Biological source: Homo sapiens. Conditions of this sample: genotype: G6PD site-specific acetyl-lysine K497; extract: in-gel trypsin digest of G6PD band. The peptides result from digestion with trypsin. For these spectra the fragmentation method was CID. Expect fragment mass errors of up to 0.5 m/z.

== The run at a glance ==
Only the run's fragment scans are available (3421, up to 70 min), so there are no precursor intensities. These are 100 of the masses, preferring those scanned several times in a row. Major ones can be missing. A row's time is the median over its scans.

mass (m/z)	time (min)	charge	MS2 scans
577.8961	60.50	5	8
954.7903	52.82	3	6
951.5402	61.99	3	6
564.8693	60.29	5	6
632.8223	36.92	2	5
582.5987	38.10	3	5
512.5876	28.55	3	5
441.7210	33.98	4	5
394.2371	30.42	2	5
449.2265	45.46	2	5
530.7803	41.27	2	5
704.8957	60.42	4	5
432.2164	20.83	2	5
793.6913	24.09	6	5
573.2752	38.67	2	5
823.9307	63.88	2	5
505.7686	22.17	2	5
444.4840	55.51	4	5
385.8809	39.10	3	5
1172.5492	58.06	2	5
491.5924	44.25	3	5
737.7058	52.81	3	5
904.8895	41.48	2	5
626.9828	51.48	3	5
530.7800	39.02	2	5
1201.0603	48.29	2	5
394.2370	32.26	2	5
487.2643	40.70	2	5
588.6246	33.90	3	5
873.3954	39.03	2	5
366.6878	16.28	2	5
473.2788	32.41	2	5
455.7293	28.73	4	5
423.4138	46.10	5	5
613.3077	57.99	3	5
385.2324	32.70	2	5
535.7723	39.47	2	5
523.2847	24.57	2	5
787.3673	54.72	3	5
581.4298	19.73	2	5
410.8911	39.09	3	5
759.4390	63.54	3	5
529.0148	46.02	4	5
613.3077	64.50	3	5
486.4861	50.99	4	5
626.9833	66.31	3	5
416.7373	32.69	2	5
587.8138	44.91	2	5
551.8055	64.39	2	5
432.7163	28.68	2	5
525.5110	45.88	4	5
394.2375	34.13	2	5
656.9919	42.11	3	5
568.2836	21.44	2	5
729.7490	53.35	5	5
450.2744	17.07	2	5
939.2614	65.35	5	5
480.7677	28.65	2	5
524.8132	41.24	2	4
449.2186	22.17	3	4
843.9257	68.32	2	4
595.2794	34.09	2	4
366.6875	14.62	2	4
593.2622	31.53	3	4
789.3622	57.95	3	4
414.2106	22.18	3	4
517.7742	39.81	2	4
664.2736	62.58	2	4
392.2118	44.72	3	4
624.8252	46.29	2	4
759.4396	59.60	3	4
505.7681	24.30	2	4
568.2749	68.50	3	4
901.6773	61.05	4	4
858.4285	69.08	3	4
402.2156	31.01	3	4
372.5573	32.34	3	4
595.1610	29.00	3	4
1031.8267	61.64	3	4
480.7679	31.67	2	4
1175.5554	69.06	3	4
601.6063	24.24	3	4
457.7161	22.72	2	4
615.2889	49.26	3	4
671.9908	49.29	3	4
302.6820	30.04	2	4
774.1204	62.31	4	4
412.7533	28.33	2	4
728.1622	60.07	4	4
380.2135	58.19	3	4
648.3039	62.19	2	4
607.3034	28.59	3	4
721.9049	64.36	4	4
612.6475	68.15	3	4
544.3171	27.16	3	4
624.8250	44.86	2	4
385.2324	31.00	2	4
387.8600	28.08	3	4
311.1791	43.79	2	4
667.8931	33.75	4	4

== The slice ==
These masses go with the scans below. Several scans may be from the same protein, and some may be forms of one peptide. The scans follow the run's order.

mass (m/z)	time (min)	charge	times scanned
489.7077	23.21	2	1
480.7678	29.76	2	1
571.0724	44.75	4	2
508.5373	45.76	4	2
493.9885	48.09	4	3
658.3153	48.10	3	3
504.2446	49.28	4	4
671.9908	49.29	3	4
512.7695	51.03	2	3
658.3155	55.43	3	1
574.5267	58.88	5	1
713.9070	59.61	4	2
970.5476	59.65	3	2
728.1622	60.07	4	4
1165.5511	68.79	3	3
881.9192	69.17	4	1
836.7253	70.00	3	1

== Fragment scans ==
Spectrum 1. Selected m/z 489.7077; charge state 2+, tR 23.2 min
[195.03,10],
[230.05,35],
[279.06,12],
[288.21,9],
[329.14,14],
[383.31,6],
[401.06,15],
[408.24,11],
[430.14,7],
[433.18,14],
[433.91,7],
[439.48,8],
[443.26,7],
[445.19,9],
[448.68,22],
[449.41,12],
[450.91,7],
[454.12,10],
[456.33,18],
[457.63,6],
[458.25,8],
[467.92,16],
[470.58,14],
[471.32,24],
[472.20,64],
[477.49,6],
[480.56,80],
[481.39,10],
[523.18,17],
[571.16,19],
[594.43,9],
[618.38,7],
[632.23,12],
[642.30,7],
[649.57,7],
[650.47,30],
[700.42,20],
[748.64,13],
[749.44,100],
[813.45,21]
Suggested sequence: GPTEADELM[+15.9949]
Match probability: 99%
Fragment ions: y2 279.06, y3 408.24, y4 523.18, y5 594.43, b5 456.33, b6 571.16, b7 700.42, b8 813.45, precursor-H2O++ 480.56

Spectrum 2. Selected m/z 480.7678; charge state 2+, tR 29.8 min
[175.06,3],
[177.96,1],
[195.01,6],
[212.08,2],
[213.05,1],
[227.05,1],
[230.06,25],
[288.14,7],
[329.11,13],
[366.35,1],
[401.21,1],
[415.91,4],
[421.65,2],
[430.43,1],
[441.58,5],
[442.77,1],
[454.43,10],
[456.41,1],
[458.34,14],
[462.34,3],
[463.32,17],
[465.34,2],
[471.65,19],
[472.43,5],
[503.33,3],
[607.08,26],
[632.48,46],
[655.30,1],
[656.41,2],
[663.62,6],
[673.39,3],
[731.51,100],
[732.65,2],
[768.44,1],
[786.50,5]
Suggested sequence: TQC[+57.0215]LLGLR
Match probability: 95%
Fragment ions: y1 175.06, y2 288.14, y4 458.34, y6 731.51, b2 230.06, b4 503.33, b6 673.39, b7 786.50, b2-H2O 212.08, b6-NH3 656.41, precursor-H2O++ 471.65, y6 isotope 732.65

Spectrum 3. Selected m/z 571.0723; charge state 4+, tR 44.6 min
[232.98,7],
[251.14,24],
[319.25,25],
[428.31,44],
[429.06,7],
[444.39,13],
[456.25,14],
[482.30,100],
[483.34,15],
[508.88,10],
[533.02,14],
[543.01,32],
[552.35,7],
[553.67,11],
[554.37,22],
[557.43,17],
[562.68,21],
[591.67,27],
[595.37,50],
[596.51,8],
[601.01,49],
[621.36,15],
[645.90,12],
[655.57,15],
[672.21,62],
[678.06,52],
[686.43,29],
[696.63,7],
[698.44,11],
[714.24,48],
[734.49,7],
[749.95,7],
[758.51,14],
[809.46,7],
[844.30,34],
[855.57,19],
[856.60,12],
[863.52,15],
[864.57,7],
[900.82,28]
Suggested sequence: LHQIELEKPKPIPYIYGSR
Match probability: 99%
Fragment ions: y3 319.25, y4 482.30, y5 595.37, y6 758.51, y7 855.57, y7++ 428.31, y11++ 645.90, y14+++ 554.37, y17+++ 678.06, b2 251.14, b5 621.36, b6 734.49, b7 863.52, b12++ 714.24, b13+++ 508.88, b14++ 844.30, b15++ 900.82, b15+++ 601.01, y4 isotope 483.34, y5 isotope 596.51, y7 isotope 856.60, b7 isotope 864.57

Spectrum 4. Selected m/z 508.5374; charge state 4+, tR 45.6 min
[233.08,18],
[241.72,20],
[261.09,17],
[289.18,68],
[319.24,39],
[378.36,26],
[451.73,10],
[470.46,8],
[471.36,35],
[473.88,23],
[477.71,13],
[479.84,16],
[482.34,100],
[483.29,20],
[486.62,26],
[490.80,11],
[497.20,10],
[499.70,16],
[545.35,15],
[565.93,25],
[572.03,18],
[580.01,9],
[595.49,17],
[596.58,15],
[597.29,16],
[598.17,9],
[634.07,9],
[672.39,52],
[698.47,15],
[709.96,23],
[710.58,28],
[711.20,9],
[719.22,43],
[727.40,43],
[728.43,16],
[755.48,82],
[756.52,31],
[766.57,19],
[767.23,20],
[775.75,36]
Against scan 3, the neutral mass is about 250.14 Da lighter. Shared peaks include scan 3's y3, y4 and y5. Shifted by that mass, divided by the ion's charge: scan 3's b14++ to 719.22 (b12++ here), b15++ to 775.75 (b13++ here).
Suggested sequence: QIELEKPKPIPYIYGSR
Match probability: 80%
Also possible: other (20%)
Fragment ions: y3 319.24, y4 482.34, y4++ 241.72, y5 595.49, b12++ 719.22, b13++ 775.75, y12+++ or b12-H2O+++ 473.88, y12++ or b12-H2O++ 709.96, y4 isotope 483.29

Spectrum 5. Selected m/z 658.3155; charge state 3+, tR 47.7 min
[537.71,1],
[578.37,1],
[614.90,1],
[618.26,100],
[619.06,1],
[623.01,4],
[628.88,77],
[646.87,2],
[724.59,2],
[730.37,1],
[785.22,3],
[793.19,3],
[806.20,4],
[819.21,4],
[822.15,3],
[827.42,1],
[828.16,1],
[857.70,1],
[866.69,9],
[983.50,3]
Suggested sequence: QQLRDAEE[+14.0157]QMHGM[+15.9949]KNK
Match probability: 15%
Also possible: QQLRDAE[+14.0157]EQMHGM[+15.9949]KNK (15%); other (70%)
These differ only in where the modification sits.
Fragment ions, assuming the first: none made

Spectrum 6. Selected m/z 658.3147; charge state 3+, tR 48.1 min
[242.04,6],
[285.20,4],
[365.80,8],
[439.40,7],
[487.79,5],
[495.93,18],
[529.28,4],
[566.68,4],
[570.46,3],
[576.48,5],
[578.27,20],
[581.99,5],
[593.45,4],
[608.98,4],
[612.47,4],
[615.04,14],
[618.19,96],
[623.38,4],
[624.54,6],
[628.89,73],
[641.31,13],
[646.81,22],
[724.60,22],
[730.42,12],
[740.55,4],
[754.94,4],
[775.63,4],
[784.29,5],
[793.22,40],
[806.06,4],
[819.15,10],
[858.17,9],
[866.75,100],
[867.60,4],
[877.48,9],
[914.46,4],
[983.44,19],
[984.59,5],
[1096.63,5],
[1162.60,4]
Suggested sequence: QQLRDAEE[+14.0157]QMHGM[+15.9949]KNK
Match probability: 30%
Also possible: QQLRDAE[+14.0157]EQMHGM[+15.9949]KNK (5%); other (65%)
These differ only in where the modification sits.
Fragment ions, assuming the first: y5 593.45, y6 730.42, y6++ 365.80, y12++ 724.60, b5 641.31, b13++ 793.22, b5-H2O 623.38

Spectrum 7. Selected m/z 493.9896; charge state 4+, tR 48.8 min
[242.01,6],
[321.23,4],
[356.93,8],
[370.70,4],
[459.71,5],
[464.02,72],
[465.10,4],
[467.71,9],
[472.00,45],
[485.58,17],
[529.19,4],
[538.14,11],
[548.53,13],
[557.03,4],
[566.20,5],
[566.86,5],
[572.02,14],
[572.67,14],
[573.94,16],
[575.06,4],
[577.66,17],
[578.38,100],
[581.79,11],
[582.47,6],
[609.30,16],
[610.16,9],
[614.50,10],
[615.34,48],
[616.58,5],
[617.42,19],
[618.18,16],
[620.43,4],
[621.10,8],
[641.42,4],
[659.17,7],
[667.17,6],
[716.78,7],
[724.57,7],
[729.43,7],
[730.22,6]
Suggested sequence: QQLRDAEE[+14.0157]QM[+15.9949]HGMKNK
Match probability: 30%
Also possible: QQLRDAEE[+14.0157]QMHGM[+15.9949]KNK (25%); QQLRDAEEQM[+15.9949]HGMK[+14.0157]NK (10%); QQLRDAE[+14.0157]EQM[+15.9949]HGMKNK (10%); other (25%)
These differ only in where the modification sits.
Fragment ions, assuming the first: y9++ 566.86, y12++ 724.57, b5 641.42, b5++ 321.23, b6++ 356.93, b9++ 557.03, b12+++ 485.58

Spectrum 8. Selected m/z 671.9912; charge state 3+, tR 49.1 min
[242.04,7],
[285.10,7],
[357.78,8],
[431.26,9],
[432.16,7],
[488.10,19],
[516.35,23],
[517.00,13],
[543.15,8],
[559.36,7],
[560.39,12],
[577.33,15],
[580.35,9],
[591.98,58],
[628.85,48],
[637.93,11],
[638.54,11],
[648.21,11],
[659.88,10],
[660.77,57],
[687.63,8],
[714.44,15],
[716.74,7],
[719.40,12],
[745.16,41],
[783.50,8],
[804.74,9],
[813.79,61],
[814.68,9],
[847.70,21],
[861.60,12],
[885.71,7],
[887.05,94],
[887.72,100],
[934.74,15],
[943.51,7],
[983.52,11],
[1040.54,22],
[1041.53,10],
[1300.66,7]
Suggested sequence: EAGGGGVGGPGAKSAAQAAAQTNS
Match probability: 40%
Also possible: EASVESEQITANLEEAHR selected as M+1 (10%); other (50%)
More than one peptide fits the precursor and some of the fragments.
Fragment ions, assuming the first: y9 861.60, y14++ 638.54, b15++ 577.33, b20++ 783.50, b21++ 847.70, y4-H2O 431.26

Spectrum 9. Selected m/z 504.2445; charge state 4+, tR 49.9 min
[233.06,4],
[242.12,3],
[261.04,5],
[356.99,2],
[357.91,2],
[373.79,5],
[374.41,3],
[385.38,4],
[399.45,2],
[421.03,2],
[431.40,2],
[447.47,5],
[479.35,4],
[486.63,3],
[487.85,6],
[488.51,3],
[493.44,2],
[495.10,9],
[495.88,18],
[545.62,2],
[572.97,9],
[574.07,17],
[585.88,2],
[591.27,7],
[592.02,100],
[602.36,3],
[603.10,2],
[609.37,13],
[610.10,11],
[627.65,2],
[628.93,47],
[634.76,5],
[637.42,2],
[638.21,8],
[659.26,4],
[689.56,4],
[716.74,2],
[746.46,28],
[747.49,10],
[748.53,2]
Suggested sequence: EAGGGGVGGPGAKSAAQAAAQTNS
Match probability: 45%
Also possible: NGVC[+57.0215]SLEFDRKDISMNK selected as M+1 (5%); other (50%)
More than one peptide fits the precursor and some of the fragments.
Fragment ions, assuming the first: y6 591.27, y13++ 610.10, y14++ 638.21, y12++ or y6-NH3 574.07

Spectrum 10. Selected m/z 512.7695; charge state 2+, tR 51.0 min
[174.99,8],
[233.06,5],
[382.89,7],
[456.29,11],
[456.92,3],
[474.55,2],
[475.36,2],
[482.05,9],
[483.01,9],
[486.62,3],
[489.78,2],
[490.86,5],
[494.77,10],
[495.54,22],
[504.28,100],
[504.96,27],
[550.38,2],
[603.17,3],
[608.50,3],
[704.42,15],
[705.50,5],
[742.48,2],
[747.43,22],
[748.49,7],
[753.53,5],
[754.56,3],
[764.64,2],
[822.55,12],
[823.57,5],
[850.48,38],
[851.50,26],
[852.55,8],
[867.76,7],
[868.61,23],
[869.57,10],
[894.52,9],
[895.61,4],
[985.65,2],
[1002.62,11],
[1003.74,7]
Suggested sequence: no reliable match

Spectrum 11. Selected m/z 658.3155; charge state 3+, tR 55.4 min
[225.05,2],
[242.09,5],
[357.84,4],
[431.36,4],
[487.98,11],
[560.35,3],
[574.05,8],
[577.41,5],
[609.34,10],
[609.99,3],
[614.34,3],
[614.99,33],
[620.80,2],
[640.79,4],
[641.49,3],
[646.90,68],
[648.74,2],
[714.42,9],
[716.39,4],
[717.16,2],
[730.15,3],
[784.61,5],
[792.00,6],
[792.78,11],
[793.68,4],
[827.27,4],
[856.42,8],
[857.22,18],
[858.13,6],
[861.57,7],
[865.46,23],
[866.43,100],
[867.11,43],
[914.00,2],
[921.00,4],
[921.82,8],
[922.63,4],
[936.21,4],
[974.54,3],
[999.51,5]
Suggested sequence: QQLRDAE[+14.0157]EQM[+15.9949]HGMKNK
Match probability: 15%
Also possible: QQLRDAEE[+14.0157]QM[+15.9949]HGMKNK (15%); other (70%)
These differ only in where the modification sits.
Fragment ions, assuming the first: y5 577.41, y6 714.42, y6++ 357.84, y7 861.57, y7++ 431.36, b5 641.49, b13++ 792.78, b14++ 857.22

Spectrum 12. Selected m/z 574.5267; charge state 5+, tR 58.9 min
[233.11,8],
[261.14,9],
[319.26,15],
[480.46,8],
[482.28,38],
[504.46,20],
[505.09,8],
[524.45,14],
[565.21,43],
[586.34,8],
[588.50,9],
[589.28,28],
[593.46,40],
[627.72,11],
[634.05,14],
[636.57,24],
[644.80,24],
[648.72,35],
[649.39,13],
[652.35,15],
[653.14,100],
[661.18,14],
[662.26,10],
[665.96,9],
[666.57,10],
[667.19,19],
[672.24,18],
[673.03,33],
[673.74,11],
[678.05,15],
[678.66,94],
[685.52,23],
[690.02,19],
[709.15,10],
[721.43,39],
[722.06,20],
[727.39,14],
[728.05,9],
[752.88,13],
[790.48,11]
Suggested sequence: no peptide assigned

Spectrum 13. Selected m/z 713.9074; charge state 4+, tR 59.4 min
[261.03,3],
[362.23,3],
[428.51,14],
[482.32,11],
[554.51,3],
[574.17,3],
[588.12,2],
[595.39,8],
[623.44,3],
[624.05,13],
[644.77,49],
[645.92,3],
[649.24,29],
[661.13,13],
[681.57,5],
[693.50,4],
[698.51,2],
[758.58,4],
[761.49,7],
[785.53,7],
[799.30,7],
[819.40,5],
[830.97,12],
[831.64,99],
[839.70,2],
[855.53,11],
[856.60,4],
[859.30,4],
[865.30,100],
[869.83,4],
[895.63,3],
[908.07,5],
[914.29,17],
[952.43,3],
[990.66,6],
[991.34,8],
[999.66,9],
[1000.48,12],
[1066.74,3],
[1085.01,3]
Relative to scan 3, the neutral mass is about 571.34 Da heavier. Shared peaks include scan 3's y4, y5, y6, y7 and y7++. Shifted by that mass, divided by the ion's charge: that scan's b12++ to 999.66 (b17++ here).
Suggested sequence: IFTPLLHQIELEKPKPIPYIYGSR
Match probability: 99%
Fragment ions: y4 482.32, y5 595.39, y6 758.58, y7 855.53, y7++ 428.51, y15++ 895.63, y16++ 952.43, y18++ 1085.01, y22+++ 865.30, y23+++ 914.29, b2 261.03, b3 362.23, b17++ 999.66, b17-H2O++ 990.66, b17-H2O+++ or b17-NH3+++ 661.13, y14++ or b14++ 830.97, y7 isotope 856.60

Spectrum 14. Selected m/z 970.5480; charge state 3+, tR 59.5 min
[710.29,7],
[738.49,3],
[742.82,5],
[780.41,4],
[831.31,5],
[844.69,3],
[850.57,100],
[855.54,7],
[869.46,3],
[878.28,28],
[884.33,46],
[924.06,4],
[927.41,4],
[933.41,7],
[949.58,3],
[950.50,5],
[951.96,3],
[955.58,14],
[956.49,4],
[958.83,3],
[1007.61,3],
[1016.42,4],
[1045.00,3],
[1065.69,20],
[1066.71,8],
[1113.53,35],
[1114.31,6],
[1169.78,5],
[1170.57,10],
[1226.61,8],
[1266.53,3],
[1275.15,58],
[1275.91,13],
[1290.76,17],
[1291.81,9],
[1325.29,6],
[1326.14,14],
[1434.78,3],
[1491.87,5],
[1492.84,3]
Suggested sequence: IFTPLLH[+57.0215]QIELEKPKPIPYIYGSR
Match probability: 35%
Also possible: IFTPLLHQIELEK[+57.0215]PKPIPYIYGSR (15%); IFTPLLHQIE[+57.0215]LEKPKPIPYIYGSR (10%); IFTPLLHQIELE[+57.0215]KPKPIPYIYGSR (5%); other (35%)
These differ only in where the modification sits.
Fragment ions, assuming the first: y7 855.54, y9 1065.69, y11 1290.76, y12++ 710.29, y14++ 831.31, y17++ 1016.42, y18++ 1113.53, y19++ 1169.78, y21++ 1275.15, y22+++ 884.33, b8 1007.61, b12 1491.87, y8-H2O 950.50, y9 isotope 1066.71, y11 isotope 1291.81, b12 isotope 1492.84

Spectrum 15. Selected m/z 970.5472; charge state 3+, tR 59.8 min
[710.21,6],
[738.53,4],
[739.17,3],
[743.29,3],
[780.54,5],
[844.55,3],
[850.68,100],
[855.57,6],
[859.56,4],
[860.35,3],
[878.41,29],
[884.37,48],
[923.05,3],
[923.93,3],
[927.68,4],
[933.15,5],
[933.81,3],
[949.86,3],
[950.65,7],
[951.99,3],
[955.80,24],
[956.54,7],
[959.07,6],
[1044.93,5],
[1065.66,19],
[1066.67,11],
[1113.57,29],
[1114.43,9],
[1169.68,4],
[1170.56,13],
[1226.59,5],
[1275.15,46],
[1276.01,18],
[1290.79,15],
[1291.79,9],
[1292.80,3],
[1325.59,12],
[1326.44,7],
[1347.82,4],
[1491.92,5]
Suggested sequence: IFTPLLHQIELE[+57.0215]KPKPIPYIYGSR
Match probability: 30%
Also possible: IFTPLLHQIELEK[+57.0215]PKPIPYIYGSR (20%); IFTPLLHQIELEKPK[+57.0215]PIPYIYGSR (15%); IFTPLLHQIE[+57.0215]LEKPKPIPYIYGSR (5%); other (30%)
These differ only in where the modification sits.
Fragment ions, assuming the first: y7 855.57, y9 1065.66, y11 1290.79, y12++ 710.21, y17++ 1044.93, y18++ 1113.57, y19++ 1169.68, y21++ 1275.15, y22++ 1325.59, b8 950.65, b12 1491.92, b15++ 923.05, y9 isotope 1066.67, y11 isotope 1291.79

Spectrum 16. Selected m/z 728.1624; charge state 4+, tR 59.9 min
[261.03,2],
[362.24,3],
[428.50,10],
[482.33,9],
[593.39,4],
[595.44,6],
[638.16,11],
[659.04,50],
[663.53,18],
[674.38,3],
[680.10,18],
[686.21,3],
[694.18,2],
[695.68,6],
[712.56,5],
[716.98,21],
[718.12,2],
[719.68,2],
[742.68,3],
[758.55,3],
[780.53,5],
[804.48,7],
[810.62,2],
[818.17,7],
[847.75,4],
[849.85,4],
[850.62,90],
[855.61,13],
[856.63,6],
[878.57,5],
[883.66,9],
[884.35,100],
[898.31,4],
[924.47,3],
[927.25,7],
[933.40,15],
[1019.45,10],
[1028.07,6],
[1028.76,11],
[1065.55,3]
Suggested sequence: IFTPLLHQIELEKPK[+57.0215]PIPYIYGSR
Match probability: 35%
Also possible: IFTPLLHQIELEK[+57.0215]PKPIPYIYGSR (15%); IFTPLLHQIELE[+57.0215]KPKPIPYIYGSR (10%); IFTPLLHQIE[+57.0215]LEKPKPIPYIYGSR (10%); other (30%)
These differ only in where the modification sits.
Fragment ions, assuming the first: y4 482.33, y5 595.44, y6 758.55, y7 855.61, y7++ 428.50, y9 1065.55, y18+++ 742.68, b3 362.24, b22+++ 883.66, b17-H2O++ 1019.45, y21+++ or y14-H2O++ 850.62, y7 isotope 856.63

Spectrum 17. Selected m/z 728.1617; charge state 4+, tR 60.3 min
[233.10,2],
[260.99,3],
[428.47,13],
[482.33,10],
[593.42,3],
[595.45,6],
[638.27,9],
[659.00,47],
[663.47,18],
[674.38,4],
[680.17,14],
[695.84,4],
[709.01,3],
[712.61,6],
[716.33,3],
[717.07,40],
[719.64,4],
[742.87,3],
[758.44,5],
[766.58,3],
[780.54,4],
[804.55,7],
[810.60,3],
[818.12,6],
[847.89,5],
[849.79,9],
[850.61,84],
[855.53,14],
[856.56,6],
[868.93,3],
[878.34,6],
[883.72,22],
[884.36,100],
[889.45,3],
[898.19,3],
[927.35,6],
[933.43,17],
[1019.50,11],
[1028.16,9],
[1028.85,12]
Suggested sequence: IFTPLLHQIELEKPK[+57.0215]PIPYIYGSR
Match probability: 15%
Also possible: IFTPLLHQIELEK[+57.0215]PKPIPYIYGSR (5%); IFTPLLH[+57.0215]QIELEKPKPIPYIYGSR (5%); other (75%)
These differ only in where the modification sits.
Fragment ions, assuming the first: y4 482.33, y5 595.45, y6 758.44, y7 855.53, y7++ 428.47, y20+++ 818.12, b17++ 1028.16, b22+++ 883.72, b12-H2O++ 709.01, y21+++ or y14-H2O++ 850.61, y7 isotope 856.56

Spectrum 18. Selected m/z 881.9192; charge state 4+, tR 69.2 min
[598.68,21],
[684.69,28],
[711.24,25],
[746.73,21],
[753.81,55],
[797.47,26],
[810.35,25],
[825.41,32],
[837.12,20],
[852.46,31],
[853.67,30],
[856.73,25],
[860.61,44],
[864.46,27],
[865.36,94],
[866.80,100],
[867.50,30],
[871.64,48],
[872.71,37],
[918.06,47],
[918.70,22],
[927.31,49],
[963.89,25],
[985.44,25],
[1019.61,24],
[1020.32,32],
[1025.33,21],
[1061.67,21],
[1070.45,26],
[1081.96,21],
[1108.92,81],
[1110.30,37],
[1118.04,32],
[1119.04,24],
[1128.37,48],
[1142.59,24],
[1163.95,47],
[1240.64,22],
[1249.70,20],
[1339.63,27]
Suggested sequence: AEGSDVANAVLDGADC[+71.0371]IM[+15.9949]LSGETAKGDYPLEAVR
Match probability: 35%
Also possible: other (65%)
Fragment ions: y9 1019.61, y17++ 927.31, y19++ 1070.45, y20++ 1128.37, y21++ 1163.95, y23++ 1249.70, y32+++ 1108.92, b12 1142.59, b17++ 837.12, b27++ 1339.63, y19-H2O++ 1061.67, y23-H2O++ 1240.64

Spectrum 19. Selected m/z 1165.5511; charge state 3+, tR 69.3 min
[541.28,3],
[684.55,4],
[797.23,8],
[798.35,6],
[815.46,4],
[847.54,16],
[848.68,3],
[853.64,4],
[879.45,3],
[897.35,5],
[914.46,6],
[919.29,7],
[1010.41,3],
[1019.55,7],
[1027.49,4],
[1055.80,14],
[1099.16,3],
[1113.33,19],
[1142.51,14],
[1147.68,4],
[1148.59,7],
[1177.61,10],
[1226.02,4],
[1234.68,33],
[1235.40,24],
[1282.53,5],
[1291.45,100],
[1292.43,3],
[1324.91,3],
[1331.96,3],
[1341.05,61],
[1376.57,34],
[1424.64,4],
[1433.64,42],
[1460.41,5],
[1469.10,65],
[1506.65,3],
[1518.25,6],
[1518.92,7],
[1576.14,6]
Suggested sequence: AEGSDVANAVLDGADC[+57.0215]IMLSGETAKGDYPLEAVR
Match probability: 99%
Fragment ions: y6 684.55, y7 847.54, y9 1019.55, y10 1147.68, y16++ 853.64, y17++ 919.29, y19++ 1055.80, y20++ 1113.33, y21++ 1148.59, y23++ 1234.68, y24++ 1291.45, y25++ 1341.05, y26++ 1376.57, y27++ 1433.64, y28++ 1469.10, y29++ 1518.25, y32+++ 1099.16, b9 815.46, b10 914.46, b11 1027.49, b12 1142.51, b27++ 1324.91, b6-H2O 541.28, b10-NH3 897.35, b11-NH3 1010.41, y15++ or b9-H2O 797.23, y7 isotope 848.68

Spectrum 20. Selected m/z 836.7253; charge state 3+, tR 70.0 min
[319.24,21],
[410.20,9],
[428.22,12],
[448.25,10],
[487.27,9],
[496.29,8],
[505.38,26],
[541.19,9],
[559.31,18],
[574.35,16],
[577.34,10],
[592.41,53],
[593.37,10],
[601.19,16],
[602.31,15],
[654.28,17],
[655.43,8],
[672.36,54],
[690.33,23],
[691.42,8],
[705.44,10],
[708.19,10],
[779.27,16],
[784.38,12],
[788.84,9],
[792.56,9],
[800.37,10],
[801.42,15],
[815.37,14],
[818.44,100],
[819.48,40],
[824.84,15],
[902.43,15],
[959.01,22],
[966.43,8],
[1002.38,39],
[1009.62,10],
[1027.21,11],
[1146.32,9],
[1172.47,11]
Suggested sequence: not identified

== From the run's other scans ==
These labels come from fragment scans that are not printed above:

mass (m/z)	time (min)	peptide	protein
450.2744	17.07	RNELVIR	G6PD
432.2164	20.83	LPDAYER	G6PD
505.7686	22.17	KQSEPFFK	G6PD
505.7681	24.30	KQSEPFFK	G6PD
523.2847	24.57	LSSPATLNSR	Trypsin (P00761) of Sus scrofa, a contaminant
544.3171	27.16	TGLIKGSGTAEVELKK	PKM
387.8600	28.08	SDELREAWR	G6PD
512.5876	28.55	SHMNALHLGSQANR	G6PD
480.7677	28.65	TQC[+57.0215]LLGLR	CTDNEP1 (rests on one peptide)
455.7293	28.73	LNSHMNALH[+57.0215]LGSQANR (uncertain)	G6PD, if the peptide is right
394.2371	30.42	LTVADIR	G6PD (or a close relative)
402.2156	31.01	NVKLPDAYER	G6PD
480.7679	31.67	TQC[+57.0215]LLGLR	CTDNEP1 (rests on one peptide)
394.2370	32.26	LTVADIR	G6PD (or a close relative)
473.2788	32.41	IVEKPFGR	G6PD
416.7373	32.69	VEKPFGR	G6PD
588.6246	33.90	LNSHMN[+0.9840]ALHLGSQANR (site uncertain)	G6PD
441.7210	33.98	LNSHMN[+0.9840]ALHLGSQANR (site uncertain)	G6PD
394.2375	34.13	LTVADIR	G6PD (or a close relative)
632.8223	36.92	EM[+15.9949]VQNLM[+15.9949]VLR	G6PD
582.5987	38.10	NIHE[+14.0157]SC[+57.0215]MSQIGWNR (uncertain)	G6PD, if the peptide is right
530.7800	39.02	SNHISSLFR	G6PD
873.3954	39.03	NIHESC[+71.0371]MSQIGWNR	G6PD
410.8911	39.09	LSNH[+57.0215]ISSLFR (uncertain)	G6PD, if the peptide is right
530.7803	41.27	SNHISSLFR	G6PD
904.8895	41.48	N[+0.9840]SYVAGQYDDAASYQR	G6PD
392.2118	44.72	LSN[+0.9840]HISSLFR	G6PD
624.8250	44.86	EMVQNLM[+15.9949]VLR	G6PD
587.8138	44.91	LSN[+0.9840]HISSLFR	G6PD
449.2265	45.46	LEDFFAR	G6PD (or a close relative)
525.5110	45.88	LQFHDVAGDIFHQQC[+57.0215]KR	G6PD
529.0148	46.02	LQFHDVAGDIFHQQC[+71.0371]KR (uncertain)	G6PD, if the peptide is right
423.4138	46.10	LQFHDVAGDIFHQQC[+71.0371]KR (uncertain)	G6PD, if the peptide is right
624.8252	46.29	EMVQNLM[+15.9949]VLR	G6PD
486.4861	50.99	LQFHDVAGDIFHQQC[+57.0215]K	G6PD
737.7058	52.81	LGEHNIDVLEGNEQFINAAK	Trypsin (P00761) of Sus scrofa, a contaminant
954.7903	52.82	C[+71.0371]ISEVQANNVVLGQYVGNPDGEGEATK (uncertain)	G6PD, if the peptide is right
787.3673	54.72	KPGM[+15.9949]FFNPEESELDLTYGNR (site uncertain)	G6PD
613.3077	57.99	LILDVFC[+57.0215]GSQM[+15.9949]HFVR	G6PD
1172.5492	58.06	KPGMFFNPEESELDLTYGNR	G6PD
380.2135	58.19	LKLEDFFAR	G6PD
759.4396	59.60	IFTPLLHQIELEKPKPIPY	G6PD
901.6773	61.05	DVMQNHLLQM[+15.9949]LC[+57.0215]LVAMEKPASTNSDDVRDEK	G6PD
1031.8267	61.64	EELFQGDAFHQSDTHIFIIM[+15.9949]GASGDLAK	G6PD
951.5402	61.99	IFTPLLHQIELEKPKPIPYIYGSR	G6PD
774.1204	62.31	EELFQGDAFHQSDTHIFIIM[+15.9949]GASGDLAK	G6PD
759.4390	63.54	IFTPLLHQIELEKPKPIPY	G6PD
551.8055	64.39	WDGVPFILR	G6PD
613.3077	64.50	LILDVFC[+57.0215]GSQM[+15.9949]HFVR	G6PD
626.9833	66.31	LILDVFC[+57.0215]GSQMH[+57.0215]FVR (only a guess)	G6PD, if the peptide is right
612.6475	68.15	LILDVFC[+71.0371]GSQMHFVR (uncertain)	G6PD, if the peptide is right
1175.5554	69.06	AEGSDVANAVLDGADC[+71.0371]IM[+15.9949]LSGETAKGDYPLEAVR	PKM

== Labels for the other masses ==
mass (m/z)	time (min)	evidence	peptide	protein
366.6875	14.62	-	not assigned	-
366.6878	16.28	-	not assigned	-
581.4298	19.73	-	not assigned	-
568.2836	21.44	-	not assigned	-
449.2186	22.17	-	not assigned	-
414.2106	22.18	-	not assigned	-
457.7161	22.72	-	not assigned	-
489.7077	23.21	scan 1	GPTEADELM[+15.9949]	G6PD
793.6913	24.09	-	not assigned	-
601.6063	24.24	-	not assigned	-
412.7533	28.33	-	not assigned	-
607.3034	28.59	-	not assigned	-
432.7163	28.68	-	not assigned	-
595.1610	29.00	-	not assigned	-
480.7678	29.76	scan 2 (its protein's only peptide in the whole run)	TQC[+57.0215]LLGLR	CTDNEP1 (rests on one peptide)
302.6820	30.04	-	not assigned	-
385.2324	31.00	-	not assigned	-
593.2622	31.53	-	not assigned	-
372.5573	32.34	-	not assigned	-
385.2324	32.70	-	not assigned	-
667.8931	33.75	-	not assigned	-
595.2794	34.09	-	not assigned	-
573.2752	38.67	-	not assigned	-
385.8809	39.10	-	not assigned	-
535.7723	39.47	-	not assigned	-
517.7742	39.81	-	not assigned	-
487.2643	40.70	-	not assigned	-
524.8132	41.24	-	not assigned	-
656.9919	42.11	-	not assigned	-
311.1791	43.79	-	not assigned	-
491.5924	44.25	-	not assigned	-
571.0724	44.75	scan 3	LHQIELEKPKPIPYIYGSR	G6PD
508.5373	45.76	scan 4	QIELEKPKPIPYIYGSR (uncertain)	G6PD, if the peptide is right
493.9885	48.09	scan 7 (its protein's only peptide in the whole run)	QQLRDAEE[+14.0157]QM[+15.9949]HGMKNK (only a guess)	CCDC136, if the peptide is right (rests on one peptide)
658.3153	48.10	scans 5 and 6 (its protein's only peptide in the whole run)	QQLRDAEE[+14.0157]QMHGM[+15.9949]KNK (only a guess)	CCDC136, if the peptide is right (rests on one peptide)
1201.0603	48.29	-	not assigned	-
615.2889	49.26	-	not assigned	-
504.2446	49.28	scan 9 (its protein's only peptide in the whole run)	EAGGGGVGGPGAKSAAQAAAQTNS (only a guess)	SERBP1, if the peptide is right (rests on one peptide)
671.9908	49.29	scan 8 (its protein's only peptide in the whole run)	EAGGGGVGGPGAKSAAQAAAQTNS (only a guess)	SERBP1, if the peptide is right (rests on one peptide)
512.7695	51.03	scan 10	not assigned	-
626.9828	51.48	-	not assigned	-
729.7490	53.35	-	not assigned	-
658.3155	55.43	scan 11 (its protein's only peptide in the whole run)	QQLRDAE[+14.0157]EQM[+15.9949]HGMKNK (only a guess)	CCDC136, if the peptide is right (rests on one peptide)
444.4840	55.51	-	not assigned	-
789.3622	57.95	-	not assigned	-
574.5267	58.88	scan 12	not assigned	-
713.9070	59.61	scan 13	IFTPLLHQIELEKPKPIPYIYGSR	G6PD
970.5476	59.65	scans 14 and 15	IFTPLLH[+57.0215]QIELEKPKPIPYIYGSR (only a guess)	G6PD, if the peptide is right
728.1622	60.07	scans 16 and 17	IFTPLLHQIELEKPK[+57.0215]PIPYIYGSR (only a guess)	G6PD, if the peptide is right
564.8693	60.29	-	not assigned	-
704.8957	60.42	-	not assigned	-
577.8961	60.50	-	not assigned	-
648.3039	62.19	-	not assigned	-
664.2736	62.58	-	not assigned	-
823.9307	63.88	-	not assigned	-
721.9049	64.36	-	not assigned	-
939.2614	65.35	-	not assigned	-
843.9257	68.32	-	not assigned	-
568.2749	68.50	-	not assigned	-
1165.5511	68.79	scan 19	AEGSDVANAVLDGADC[+57.0215]IMLSGETAKGDYPLEAVR	PKM
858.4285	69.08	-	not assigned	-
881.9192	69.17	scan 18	AEGSDVANAVLDGADC[+71.0371]IM[+15.9949]LSGETAKGDYPLEAVR (only a guess)	PKM, if the peptide is right
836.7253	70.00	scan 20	not assigned	-

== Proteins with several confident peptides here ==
- Scans 1, 3 and 13: 3 peptides of Glucose-6-phosphate 1-dehydrogenase (G6PD, P11413). These scans cover residues 464-496 of its 515 residues. Scans 4, 14, 15, 16 and 17 may belong here too.